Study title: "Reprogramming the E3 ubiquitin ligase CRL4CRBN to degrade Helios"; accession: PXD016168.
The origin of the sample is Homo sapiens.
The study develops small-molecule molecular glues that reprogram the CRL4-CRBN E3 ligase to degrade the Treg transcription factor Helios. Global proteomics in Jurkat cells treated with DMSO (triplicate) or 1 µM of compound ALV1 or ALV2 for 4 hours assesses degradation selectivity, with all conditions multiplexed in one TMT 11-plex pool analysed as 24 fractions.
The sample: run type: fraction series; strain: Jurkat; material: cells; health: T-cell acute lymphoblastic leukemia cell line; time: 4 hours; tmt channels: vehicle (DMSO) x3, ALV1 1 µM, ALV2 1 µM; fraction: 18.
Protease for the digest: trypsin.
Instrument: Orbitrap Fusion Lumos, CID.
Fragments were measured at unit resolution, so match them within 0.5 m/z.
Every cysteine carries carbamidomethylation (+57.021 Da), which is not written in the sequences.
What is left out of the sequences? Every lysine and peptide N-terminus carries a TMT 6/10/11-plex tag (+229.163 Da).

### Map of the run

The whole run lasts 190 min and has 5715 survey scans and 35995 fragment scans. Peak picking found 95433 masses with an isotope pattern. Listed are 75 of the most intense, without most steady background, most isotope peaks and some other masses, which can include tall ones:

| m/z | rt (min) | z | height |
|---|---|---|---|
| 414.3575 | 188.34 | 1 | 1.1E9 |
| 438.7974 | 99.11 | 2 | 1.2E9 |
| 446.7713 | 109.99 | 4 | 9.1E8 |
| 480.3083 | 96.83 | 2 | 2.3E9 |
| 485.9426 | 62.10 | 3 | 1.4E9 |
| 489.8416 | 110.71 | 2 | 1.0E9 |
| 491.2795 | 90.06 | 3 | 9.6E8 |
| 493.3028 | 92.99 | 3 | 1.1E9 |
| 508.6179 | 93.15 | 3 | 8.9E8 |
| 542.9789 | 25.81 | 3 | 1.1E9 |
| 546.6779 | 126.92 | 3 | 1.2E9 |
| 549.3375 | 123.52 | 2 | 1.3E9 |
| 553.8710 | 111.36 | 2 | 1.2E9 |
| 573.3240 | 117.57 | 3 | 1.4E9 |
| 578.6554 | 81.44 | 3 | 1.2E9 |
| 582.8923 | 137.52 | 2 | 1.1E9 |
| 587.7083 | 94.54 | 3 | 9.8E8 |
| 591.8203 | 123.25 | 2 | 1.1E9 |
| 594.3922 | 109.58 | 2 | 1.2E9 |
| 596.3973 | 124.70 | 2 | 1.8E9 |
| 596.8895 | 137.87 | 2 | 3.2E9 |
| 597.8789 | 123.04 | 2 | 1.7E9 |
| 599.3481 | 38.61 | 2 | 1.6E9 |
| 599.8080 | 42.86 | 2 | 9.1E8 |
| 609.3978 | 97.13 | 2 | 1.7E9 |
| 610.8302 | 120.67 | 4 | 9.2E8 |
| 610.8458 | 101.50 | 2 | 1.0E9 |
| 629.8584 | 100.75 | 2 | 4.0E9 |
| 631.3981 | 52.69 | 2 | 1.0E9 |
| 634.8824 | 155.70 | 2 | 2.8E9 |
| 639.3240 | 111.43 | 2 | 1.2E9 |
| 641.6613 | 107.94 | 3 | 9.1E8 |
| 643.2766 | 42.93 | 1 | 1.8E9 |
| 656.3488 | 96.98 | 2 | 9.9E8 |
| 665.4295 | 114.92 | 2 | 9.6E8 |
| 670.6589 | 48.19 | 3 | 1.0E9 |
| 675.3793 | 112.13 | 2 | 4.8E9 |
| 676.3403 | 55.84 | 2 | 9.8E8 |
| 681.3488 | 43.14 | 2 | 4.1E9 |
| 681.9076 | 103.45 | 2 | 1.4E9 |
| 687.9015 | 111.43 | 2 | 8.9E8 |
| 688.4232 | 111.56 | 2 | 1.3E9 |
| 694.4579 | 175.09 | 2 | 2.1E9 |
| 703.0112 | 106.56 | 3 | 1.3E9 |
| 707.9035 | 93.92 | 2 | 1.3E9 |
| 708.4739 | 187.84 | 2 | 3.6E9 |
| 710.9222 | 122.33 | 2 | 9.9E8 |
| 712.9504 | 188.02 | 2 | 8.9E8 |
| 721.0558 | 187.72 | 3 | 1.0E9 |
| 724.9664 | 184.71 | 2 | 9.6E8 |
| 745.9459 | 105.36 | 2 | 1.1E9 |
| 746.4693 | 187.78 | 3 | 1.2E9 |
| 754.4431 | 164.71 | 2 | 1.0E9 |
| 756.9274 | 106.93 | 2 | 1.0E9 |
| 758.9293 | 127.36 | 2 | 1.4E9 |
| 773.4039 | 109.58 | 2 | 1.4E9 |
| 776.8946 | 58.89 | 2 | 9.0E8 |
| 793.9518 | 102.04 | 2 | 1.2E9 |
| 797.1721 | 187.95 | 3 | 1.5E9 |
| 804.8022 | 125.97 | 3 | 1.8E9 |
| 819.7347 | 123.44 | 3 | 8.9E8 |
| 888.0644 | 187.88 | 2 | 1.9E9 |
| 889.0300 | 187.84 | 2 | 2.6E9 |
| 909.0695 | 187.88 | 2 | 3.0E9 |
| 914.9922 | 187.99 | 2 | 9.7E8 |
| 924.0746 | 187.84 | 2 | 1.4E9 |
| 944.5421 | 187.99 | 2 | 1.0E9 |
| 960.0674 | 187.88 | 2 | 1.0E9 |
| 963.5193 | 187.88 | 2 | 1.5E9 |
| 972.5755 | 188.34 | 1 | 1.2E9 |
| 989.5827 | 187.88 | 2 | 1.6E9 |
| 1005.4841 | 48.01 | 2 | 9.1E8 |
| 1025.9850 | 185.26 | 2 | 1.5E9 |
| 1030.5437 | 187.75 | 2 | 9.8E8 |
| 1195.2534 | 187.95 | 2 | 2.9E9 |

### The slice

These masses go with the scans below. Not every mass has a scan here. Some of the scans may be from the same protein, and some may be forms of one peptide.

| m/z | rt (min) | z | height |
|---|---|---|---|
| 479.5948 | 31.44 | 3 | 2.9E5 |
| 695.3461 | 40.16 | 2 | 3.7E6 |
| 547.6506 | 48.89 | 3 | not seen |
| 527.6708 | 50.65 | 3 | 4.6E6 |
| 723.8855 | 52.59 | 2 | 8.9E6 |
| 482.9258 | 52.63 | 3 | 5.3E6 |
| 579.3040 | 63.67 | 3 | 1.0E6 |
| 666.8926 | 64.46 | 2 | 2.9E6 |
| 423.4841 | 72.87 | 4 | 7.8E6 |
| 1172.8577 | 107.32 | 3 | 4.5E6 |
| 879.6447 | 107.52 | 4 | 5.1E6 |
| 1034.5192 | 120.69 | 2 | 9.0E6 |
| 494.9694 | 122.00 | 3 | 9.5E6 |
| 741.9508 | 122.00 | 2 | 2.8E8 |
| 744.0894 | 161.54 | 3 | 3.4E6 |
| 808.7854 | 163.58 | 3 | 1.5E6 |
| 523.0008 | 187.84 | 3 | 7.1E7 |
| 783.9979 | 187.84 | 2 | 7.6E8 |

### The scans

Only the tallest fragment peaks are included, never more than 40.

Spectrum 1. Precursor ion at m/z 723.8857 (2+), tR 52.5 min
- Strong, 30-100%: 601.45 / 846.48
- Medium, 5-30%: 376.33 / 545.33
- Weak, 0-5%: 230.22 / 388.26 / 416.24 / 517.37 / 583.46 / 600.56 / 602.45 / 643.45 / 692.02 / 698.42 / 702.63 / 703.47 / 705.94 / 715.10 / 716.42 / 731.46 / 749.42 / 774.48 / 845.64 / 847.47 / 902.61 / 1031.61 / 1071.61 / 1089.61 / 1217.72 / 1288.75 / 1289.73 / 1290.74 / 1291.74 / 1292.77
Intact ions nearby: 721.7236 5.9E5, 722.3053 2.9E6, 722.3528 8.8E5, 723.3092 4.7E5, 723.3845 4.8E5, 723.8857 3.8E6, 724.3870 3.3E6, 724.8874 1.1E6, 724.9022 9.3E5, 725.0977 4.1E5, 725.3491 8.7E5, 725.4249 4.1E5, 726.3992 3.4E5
Match: GEEWDPQK
Est. probability: 99%
Protein: Sperm-associated antigen 7 (SPAG7, O75391)
What each peak is: y1 +K at 376.33 | y3 +PQ at 601.45 | y5 +WD at 902.61 | y6 +E at 1031.61 | b2 +GE at 416.24 | b3 +E at 545.33 | b4 +W at 731.46 | b5 +D at 846.48 | b7 +PQ at 1071.61 | y3-H2O at 583.46 | y4-H2O at 698.42 | a2 at 388.26 | a3 at 517.37 | precursor-H2O++ at 715.10 | y3 isotope at 602.45 | b5 isotope at 847.47

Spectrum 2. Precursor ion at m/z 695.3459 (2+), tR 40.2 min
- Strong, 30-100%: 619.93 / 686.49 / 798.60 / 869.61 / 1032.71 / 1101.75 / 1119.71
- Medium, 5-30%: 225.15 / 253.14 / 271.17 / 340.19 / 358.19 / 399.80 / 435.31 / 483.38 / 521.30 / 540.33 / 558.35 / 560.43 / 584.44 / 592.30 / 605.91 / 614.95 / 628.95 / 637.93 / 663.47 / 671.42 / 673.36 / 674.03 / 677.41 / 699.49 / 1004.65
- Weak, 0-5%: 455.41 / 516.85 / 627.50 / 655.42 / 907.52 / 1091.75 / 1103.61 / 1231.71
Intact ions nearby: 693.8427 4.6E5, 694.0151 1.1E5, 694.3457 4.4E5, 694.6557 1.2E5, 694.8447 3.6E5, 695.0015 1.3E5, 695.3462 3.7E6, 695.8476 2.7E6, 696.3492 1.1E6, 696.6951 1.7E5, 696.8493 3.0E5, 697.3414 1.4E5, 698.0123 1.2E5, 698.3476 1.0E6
Match: GPVTDVAYSHD
Est. probability: 99%
Protein: WD repeat-containing protein 1 (WDR1, O75083)
What each peak is: y2 +HD at 271.17 | y3 +S at 358.19 | y4 +Y at 521.30 | y5 +A at 592.30 | y8 +TDV at 907.52 | y10 +PV at 1103.61 | b3 +GPV at 483.38 | b4 +T at 584.44 | b5 +D at 699.49 | b6 +V at 798.60 | b7 +A at 869.61 | b8 +Y at 1032.71 | b9 +S at 1119.71 | b10++ +H at 628.95 | y2-H2O at 253.14 | y3-H2O at 340.19 | y6-H2O at 673.36 | b9-H2O at 1101.75 | b10-H2O++ at 619.93 | a3 at 455.41 | a5 at 671.42 | a8 at 1004.65 | a9 at 1091.75 | precursor-H2O++ at 686.49

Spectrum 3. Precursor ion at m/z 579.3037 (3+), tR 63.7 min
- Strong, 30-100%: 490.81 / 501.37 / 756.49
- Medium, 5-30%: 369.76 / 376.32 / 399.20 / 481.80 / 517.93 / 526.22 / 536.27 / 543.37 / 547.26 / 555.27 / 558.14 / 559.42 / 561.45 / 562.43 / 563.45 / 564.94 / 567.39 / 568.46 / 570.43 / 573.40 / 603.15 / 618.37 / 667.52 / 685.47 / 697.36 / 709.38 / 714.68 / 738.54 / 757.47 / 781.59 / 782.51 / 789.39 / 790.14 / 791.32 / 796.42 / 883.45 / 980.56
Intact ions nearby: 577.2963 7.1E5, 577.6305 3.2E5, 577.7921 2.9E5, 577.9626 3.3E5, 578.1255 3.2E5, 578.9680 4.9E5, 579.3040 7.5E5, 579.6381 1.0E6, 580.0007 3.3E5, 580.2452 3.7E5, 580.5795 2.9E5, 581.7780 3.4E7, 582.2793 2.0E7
Match: TGIPSAPSSFYSHR
Est. probability: 99%
Protein: Centrosome-associated protein ALMS1 (ALMS1, Q8TCU4)
What each peak is: y3 +SHR at 399.20 | y4 +Y at 562.43 | y5 +F at 709.38 | y6 +S at 796.42 | y7 +S at 883.45 | y8 +P at 980.56 | y8++ at 490.81 | y9++ +A at 526.22 | y11++ +PS at 618.37 | b3 +TGI at 501.37 | b5 +PS at 685.47 | b6 +A at 756.49 | b13++ at 781.59 | y8-H2O++ at 481.80 | b5-H2O at 667.52 | b6-H2O at 738.54 | precursor-H2O+++ at 573.40 | b6 isotope at 757.47

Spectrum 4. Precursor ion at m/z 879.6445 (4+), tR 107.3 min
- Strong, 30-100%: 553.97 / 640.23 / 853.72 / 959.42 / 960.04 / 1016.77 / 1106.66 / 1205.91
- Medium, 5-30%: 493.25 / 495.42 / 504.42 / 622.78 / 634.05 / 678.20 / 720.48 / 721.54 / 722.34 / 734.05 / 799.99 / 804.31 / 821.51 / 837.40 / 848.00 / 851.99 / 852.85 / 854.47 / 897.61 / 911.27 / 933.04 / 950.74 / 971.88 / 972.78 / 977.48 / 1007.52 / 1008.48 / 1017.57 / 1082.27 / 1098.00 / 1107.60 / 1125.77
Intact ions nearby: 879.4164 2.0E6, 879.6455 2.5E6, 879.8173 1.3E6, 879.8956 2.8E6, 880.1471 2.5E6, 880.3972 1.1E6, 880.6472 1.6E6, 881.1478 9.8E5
Match: DYPDTWVCSMNPDPEQDRCEASEQK
Est. probability: 90%
Protein: ATPase MORC2 (MORC2, Q9Y6X9)
What each peak is: y2 +QK at 504.42 | y12++ at 853.72 | y13++ +D at 911.27 | y14++ +P at 959.42 | y14+++ at 640.23 | y15++ +N at 1016.77 | y15+++ at 678.20 | y16++ +M at 1082.27 | y17++ +S at 1125.77 | y18++ +C at 1205.91 | y19+++ +V at 837.40 | y21+++ +TW at 933.04 | b5 at 821.51 | b6 +W at 1007.52 | b7 +V at 1106.66 | b7++ at 553.97 | y14-H2O++ at 950.74 | y4 or b4 at 720.48 | b6 isotope at 1008.48 | b7 isotope at 1107.60

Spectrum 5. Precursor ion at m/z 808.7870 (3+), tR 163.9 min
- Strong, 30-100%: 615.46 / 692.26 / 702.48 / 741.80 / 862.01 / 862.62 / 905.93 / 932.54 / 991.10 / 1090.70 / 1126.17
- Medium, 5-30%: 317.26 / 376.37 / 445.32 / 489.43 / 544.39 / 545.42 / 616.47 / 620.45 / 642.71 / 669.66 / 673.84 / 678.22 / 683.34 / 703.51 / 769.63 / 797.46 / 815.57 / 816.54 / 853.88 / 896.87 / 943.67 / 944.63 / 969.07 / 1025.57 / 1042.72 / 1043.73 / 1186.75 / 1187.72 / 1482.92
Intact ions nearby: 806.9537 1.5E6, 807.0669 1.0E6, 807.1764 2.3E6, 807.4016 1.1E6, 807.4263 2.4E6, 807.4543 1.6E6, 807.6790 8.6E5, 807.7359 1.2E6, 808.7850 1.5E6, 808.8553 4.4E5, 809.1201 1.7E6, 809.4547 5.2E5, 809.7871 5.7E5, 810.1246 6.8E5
Match: ILQNATSDNPVVQLSAVQAAR
Est. probability: 99%
Protein: Importin subunit alpha-4 (KPNA3, O00505)
What each peak is: y3 +AAR at 317.26 | y4 +Q at 445.32 | y5 +V at 544.39 | y6 +A at 615.46 | y7 +S at 702.48 | y8 +L at 815.57 | y9 +Q at 943.67 | y10 +V at 1042.72 | b5 at 769.63 | b9 at 1186.75 | b10++ +P at 642.71 | b11++ +V at 692.26 | b12++ +V at 741.80 | b14++ +QL at 862.01 | b15++ +S at 905.93 | y8-H2O at 797.46 | b15-H2O++ at 896.87 | y5 isotope at 545.42 | y6 isotope at 616.47 | y7 isotope at 703.51 | y8 isotope at 816.54 | y9 isotope at 944.63 | y10 isotope at 1043.73 | b9 isotope at 1187.72

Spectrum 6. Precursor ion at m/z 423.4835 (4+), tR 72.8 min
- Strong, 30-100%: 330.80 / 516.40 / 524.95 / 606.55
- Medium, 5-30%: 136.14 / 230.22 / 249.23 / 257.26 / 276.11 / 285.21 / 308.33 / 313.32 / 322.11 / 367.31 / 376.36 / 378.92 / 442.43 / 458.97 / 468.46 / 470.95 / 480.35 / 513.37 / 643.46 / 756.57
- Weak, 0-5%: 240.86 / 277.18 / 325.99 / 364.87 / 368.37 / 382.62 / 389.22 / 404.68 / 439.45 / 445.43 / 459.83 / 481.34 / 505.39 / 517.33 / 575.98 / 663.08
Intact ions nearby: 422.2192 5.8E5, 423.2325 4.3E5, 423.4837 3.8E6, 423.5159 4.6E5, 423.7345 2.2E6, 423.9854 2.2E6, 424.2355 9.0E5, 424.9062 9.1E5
Match: HLYICDFHK
Est. probability: 99%
Protein: Histone deacetylase complex subunit SAP30L (SAP30L, Q9HAJ7)
What each peak is: y1 +K at 376.36 | y2 +H at 513.37 | y2++ at 257.26 | y3++ +F at 330.80 | y5++ +CD at 468.46 | y6++ +I at 524.95 | y7++ +Y at 606.55 | y8++ +L at 663.08 | b1 +H at 367.31 | b2 +L at 480.35 | b2++ at 240.86 | b3 +Y at 643.46 | b4 +I at 756.57 | b4++ at 378.92 | b5++ +C at 458.97 | b6++ +D at 516.40 | immonium Y at 136.14 | b1 isotope at 368.37 | b2 isotope at 481.34

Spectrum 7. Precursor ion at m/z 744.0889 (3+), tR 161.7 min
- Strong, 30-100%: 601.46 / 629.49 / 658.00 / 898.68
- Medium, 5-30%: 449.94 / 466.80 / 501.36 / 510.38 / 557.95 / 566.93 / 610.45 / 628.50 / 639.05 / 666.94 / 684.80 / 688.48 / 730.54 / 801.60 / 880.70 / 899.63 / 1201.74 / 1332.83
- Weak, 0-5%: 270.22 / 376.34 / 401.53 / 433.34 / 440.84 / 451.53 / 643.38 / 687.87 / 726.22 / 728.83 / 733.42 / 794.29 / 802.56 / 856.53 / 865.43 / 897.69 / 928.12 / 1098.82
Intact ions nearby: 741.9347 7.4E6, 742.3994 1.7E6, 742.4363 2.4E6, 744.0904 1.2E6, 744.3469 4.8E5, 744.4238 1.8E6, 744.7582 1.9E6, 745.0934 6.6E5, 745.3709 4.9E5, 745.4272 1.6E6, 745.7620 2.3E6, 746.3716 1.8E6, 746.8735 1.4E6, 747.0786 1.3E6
Match: MDSAVQASLSLPATPVGK
Est. probability: 90%
Protein: Nuclear distribution protein nudE-like 1 (NDEL1, Q9GZM8)
What each peak is: y1 +K at 376.34 | y2 +G at 433.34 | y4 +PV at 629.49 | y5 +T at 730.54 | y6 +A at 801.60 | y6++ at 401.53 | y7 +P at 898.68 | y7++ at 449.94 | y9 +SL at 1098.82 | b5 at 733.42 | b9++ at 566.93 | b10++ +S at 610.45 | b11 +L at 1332.83 | b11++ at 666.94 | b17++ at 928.12 | y7-H2O at 880.70 | b9-H2O++ at 557.95 | b10-H2O at 1201.74 | b10-H2O++ at 601.46 | b11-H2O++ at 658.00 | y6 isotope at 802.56

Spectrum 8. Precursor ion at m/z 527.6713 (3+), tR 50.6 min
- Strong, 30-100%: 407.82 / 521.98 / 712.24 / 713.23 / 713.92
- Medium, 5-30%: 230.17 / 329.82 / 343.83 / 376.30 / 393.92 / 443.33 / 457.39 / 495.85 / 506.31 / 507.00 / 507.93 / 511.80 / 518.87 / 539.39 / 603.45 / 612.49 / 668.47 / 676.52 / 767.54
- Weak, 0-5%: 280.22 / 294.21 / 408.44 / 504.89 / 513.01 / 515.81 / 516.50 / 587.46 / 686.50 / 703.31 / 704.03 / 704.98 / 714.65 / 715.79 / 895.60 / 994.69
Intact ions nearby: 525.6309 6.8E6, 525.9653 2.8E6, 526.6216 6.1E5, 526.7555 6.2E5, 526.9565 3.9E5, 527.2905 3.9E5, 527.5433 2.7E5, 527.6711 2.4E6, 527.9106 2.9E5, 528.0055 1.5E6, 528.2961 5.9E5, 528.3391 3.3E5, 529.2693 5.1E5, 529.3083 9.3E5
Match: KVQVEYK
Est. probability: 99%
Protein: Heat shock cognate 71 kDa protein (HSPA8, P11142) (or a close relative)
What each peak is: y1 +K at 376.30 | y2 +Y at 539.39 | y3 +E at 668.47 | y4 +V at 767.54 | y5 +Q at 895.60 | y6 +V at 994.69 | b1 +K at 587.46 | b2 +V at 686.50 | b2++ at 343.83 | b3++ +Q at 407.82 | b4++ +V at 457.39 | b6++ +EY at 603.45

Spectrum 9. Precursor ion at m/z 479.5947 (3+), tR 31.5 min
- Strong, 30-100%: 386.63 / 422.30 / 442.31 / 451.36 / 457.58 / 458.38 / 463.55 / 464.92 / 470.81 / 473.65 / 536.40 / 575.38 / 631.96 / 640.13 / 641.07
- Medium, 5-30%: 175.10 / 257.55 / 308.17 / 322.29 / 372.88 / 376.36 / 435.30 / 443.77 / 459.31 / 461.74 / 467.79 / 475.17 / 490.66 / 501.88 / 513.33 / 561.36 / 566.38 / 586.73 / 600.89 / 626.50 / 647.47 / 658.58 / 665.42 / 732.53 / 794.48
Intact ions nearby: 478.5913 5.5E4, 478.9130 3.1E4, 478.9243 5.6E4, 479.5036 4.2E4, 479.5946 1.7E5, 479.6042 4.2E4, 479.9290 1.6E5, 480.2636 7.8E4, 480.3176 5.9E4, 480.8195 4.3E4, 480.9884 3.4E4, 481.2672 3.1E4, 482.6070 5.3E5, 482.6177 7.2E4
Match: RQEEETFLR
Est. probability: 99%
Protein: Kinesin-like protein KIF16B (KIF16B, Q96L93)
What each peak is: y1 +R at 175.10 | y3 +FL at 435.30 | y4 +T at 536.40 | y5 +E at 665.42 | y6 +E at 794.48 | b3++ +RQE at 322.29 | b4++ +E at 386.63 | b5++ +E at 451.36 | b6++ +T at 501.88 | b7++ +F at 575.38 | b8++ +L at 631.96 | b7-H2O++ at 566.38 | precursor-H2O+++ at 473.65

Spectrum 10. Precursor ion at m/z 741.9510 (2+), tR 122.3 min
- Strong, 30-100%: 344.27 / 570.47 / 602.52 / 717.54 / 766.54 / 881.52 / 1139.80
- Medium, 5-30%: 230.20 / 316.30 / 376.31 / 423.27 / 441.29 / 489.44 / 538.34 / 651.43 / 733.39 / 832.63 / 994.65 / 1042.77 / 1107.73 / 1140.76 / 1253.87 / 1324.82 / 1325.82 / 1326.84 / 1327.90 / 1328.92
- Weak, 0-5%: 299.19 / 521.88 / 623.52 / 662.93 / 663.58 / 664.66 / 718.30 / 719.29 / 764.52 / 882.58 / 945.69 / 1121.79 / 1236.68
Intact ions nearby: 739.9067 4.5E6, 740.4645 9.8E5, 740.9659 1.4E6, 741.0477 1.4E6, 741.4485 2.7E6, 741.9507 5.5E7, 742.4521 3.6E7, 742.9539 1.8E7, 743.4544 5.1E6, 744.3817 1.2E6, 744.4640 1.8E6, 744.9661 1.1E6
Match: NPPIDDLIK
Est. probability: 99%
Protein: Importin subunit alpha-4 (KPNA3, O00505) (or a close relative)
What each peak is: y1 +K at 376.31 | y2 +I at 489.44 | y3 +L at 602.52 | y4 +D at 717.54 | y5 +D at 832.63 | y6 +I at 945.69 | y7 +P at 1042.77 | y7++ at 521.88 | y8 +P at 1139.80 | y8++ at 570.47 | b1 +N at 344.27 | b2 +P at 441.29 | b3 +P at 538.34 | b4 +I at 651.43 | b5 +D at 766.54 | b6 +D at 881.52 | b7 +L at 994.65 | b8 +I at 1107.73 | y8-H2O at 1121.79 | b2-H2O at 423.27 | a1 at 316.30 | a4 at 623.52 | b6 isotope at 882.58 | y8 isotope at 1140.76

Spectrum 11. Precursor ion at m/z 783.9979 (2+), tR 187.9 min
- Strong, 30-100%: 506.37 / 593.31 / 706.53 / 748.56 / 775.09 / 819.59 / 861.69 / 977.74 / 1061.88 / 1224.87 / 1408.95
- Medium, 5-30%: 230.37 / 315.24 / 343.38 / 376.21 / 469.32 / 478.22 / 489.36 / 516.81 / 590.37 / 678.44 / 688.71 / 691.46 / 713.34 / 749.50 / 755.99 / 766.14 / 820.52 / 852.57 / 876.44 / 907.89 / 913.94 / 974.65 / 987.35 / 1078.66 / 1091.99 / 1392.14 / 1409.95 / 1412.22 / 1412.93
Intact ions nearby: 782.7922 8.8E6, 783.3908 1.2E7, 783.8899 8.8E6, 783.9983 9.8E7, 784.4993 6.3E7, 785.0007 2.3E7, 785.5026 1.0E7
Match: LYSILGTTLK
Est. probability: 99%
Protein: WD repeat-containing protein 1 (WDR1, O75083)
What each peak is: y1 +K at 376.21 | y2 +L at 489.36 | y3 +T at 590.37 | y4 +T at 691.46 | y5 +G at 748.56 | y6 +L at 861.69 | y7 +I at 974.65 | y8 +S at 1061.88 | y9 +Y at 1224.87 | b1 +L at 343.38 | b2 +Y at 506.37 | b3 +S at 593.31 | b4 +I at 706.53 | b5 +L at 819.59 | b6 +G at 876.44 | b7 +T at 977.74 | b8 +T at 1078.66 | a1 at 315.24 | a2 at 478.22 | a4 at 678.44 | precursor-H2O++ at 775.09 | y5 isotope at 749.50 | b5 isotope at 820.52

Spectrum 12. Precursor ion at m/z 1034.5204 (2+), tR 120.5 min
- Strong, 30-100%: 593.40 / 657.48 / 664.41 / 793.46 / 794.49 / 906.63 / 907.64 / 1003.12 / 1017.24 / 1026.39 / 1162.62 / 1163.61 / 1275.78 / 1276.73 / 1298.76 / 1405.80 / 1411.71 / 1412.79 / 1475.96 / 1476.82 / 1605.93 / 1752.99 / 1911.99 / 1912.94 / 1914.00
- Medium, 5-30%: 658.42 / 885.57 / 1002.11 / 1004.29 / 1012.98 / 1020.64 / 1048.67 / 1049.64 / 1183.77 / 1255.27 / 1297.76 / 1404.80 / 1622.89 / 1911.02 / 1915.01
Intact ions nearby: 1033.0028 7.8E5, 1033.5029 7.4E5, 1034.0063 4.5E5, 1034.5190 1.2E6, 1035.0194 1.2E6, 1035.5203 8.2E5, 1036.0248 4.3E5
Match: SFEAEINYNNPLGTGGR
Est. probability: 99%
Protein: Ubiquitin carboxyl-terminal hydrolase 19 (USP19, O94966)
What each peak is: y7 at 657.48 | y9 +NN at 885.57 | y10 +Y at 1048.67 | y11 +N at 1162.62 | y12 +I at 1275.78 | y13 +E at 1404.80 | y14 +A at 1475.96 | b3 +SFE at 593.40 | b4 +A at 664.41 | b5 +E at 793.46 | b6 +I at 906.63 | b7 +N at 1020.64 | b8 +Y at 1183.77 | b9 +N at 1297.76 | b10 +N at 1411.71 | precursor-NH3++ at 1026.39 | y7 isotope at 658.42 | b6 isotope at 907.64

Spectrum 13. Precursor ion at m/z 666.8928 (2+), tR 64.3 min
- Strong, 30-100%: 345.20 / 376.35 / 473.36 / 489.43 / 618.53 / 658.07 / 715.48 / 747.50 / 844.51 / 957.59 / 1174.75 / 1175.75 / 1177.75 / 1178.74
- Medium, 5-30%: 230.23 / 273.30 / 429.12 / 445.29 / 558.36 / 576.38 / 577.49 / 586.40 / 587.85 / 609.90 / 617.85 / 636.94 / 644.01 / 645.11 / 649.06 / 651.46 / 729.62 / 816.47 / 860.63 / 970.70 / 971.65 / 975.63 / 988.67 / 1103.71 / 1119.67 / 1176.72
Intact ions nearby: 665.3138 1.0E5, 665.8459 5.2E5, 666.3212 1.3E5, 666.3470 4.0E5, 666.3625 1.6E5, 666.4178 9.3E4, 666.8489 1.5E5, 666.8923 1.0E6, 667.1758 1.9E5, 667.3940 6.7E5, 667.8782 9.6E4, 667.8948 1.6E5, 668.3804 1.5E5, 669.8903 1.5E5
Match: DQIEELK
Est. probability: 99%
Protein: Cilia- and flagella-associated protein 298 (CFAP298, P57076) (or a close relative)
What each peak is: y1 +K at 376.35 | y2 +L at 489.43 | y3 +E at 618.53 | y4 +E at 747.50 | y5 +I at 860.63 | y6 +Q at 988.67 | b1 +D at 345.20 | b2 +Q at 473.36 | b3 +I at 586.40 | b4 +E at 715.48 | b5 +E at 844.51 | b6 +L at 957.59 | y6-H2O at 970.70 | y6-NH3 at 971.65 | a2 at 445.29 | a3 at 558.36 | a5 at 816.47 | precursor-H2O++ at 658.07

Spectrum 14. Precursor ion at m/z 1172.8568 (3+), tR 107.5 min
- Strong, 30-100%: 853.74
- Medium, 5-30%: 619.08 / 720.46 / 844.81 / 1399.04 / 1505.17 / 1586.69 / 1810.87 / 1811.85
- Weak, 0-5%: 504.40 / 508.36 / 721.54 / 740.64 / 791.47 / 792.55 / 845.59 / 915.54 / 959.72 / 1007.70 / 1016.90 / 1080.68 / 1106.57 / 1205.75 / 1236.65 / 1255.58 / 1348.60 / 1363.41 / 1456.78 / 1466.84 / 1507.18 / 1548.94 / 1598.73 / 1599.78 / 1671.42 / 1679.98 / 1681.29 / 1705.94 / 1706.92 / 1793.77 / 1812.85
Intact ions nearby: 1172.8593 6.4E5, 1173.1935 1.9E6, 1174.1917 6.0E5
Relative to scan 4, this peptide measures about 1.00 Da heavier. The peaks in common include scan 4's b6, b7, y2 and y12++.
Match: DYPDTWVCSMNPDPEQ[Deamidated]DRCEASEQK
Est. probability: 55%
Other possibilities: DYPDTWVCSMN[Deamidated]PDPEQDRCEASEQK - 30%
Protein: ATPase MORC2 (MORC2, Q9Y6X9)
What each peak is for the leading candidate: y2 +QK at 504.40 | y5 +ASE at 791.47 | y7 +CE at 1080.68 | y8++ +R at 619.08 | y12++ at 853.74 | y19++ at 1255.58 | y20++ +W at 1348.60 | y23++ +PDT at 1505.17 | y24++ +Y at 1586.69 | b2 +DY at 508.36 | b6 at 1007.70 | b7 +V at 1106.57 | b11 at 1598.73 | b13 +PD at 1810.87 | b23++ at 1507.18 | b21++ or y21++ at 1399.04 | y5 isotope at 792.55 | b11 isotope at 1599.78 | b13 isotope at 1811.85

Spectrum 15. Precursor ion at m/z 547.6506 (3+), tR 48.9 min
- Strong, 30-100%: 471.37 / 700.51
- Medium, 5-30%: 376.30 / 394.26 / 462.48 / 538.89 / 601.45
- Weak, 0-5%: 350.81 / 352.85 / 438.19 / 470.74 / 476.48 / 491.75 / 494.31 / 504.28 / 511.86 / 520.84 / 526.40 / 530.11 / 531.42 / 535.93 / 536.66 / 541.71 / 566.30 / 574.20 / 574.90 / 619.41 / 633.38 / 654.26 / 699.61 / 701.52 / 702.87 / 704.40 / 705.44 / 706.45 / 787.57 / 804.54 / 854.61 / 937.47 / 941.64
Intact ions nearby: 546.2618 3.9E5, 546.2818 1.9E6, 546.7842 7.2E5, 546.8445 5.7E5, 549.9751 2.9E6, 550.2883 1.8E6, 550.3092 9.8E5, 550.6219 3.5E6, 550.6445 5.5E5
Match: NVSAVPGPADQK
Est. probability: 99%
Protein: Centrosome-associated protein ALMS1 (ALMS1, Q8TCU4)
What each peak is: y1 +K at 376.30 | y3 +DQ at 619.41 | y5++ +PA at 394.26 | y7 +PG at 941.64 | y7++ at 471.37 | y8++ +V at 520.84 | b5 at 700.51 | b7 +PG at 854.61 | b11++ at 633.38 | b5 isotope at 701.52

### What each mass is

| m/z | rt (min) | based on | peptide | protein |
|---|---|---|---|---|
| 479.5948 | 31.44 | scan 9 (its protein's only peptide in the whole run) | RQEEETFLR | KIF16B (rests on one peptide) |
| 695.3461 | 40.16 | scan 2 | GPVTDVAYSHD | WDR1 |
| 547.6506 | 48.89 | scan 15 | NVSAVPGPADQK | ALMS1 |
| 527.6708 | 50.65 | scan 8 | KVQVEYK | HSPA8 (or a close relative) |
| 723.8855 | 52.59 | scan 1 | GEEWDPQK | SPAG7 |
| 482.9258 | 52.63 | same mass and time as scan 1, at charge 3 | GEEWDPQK | SPAG7 |
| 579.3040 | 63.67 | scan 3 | TGIPSAPSSFYSHR | ALMS1 |
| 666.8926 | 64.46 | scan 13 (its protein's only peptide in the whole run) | DQIEELK | CFAP298 (or a close relative) (rests on one peptide) |
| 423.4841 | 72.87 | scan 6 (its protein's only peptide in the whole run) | HLYICDFHK | SAP30L (rests on one peptide) |
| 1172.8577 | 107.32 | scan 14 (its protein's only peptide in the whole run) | DYPDTWVCSMNPDPEQ[Deamidated]DRCEASEQK (site uncertain) | MORC2 (rests on one peptide) |
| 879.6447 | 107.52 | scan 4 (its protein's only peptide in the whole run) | DYPDTWVCSMNPDPEQDRCEASEQK | MORC2 (rests on one peptide) |
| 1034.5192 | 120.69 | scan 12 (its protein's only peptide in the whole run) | SFEAEINYNNPLGTGGR | USP19 (rests on one peptide) |
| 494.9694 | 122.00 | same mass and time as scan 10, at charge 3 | NPPIDDLIK | KPNA3 (or a close relative) |
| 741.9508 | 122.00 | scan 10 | NPPIDDLIK | KPNA3 (or a close relative) |
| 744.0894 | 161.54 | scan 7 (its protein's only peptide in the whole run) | MDSAVQASLSLPATPVGK | NDEL1 (rests on one peptide) |
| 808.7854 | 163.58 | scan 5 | ILQNATSDNPVVQLSAVQAAR | KPNA3 |
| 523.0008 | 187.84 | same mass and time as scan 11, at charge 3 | LYSILGTTLK | WDR1 |
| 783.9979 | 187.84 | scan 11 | LYSILGTTLK | WDR1 |

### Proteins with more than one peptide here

- Scans 2 and 11: 2 peptides of WD repeat-containing protein 1 (WDR1, O75083). These scans cover residues 471-480 and 490-500 of its 606 residues.
- Scans 3 and 15: 2 peptides of Centrosome-associated protein ALMS1 (ALMS1, Q8TCU4). These scans cover residues 898-911 and 1312-1323 of its 4168 residues.
- Scans 5 and 10: 2 peptides of Importin subunit alpha-4 (KPNA3, O00505). These scans cover residues 76-96 and 104-112 of its 521 residues. 1 of the peptides could also come from a close relative.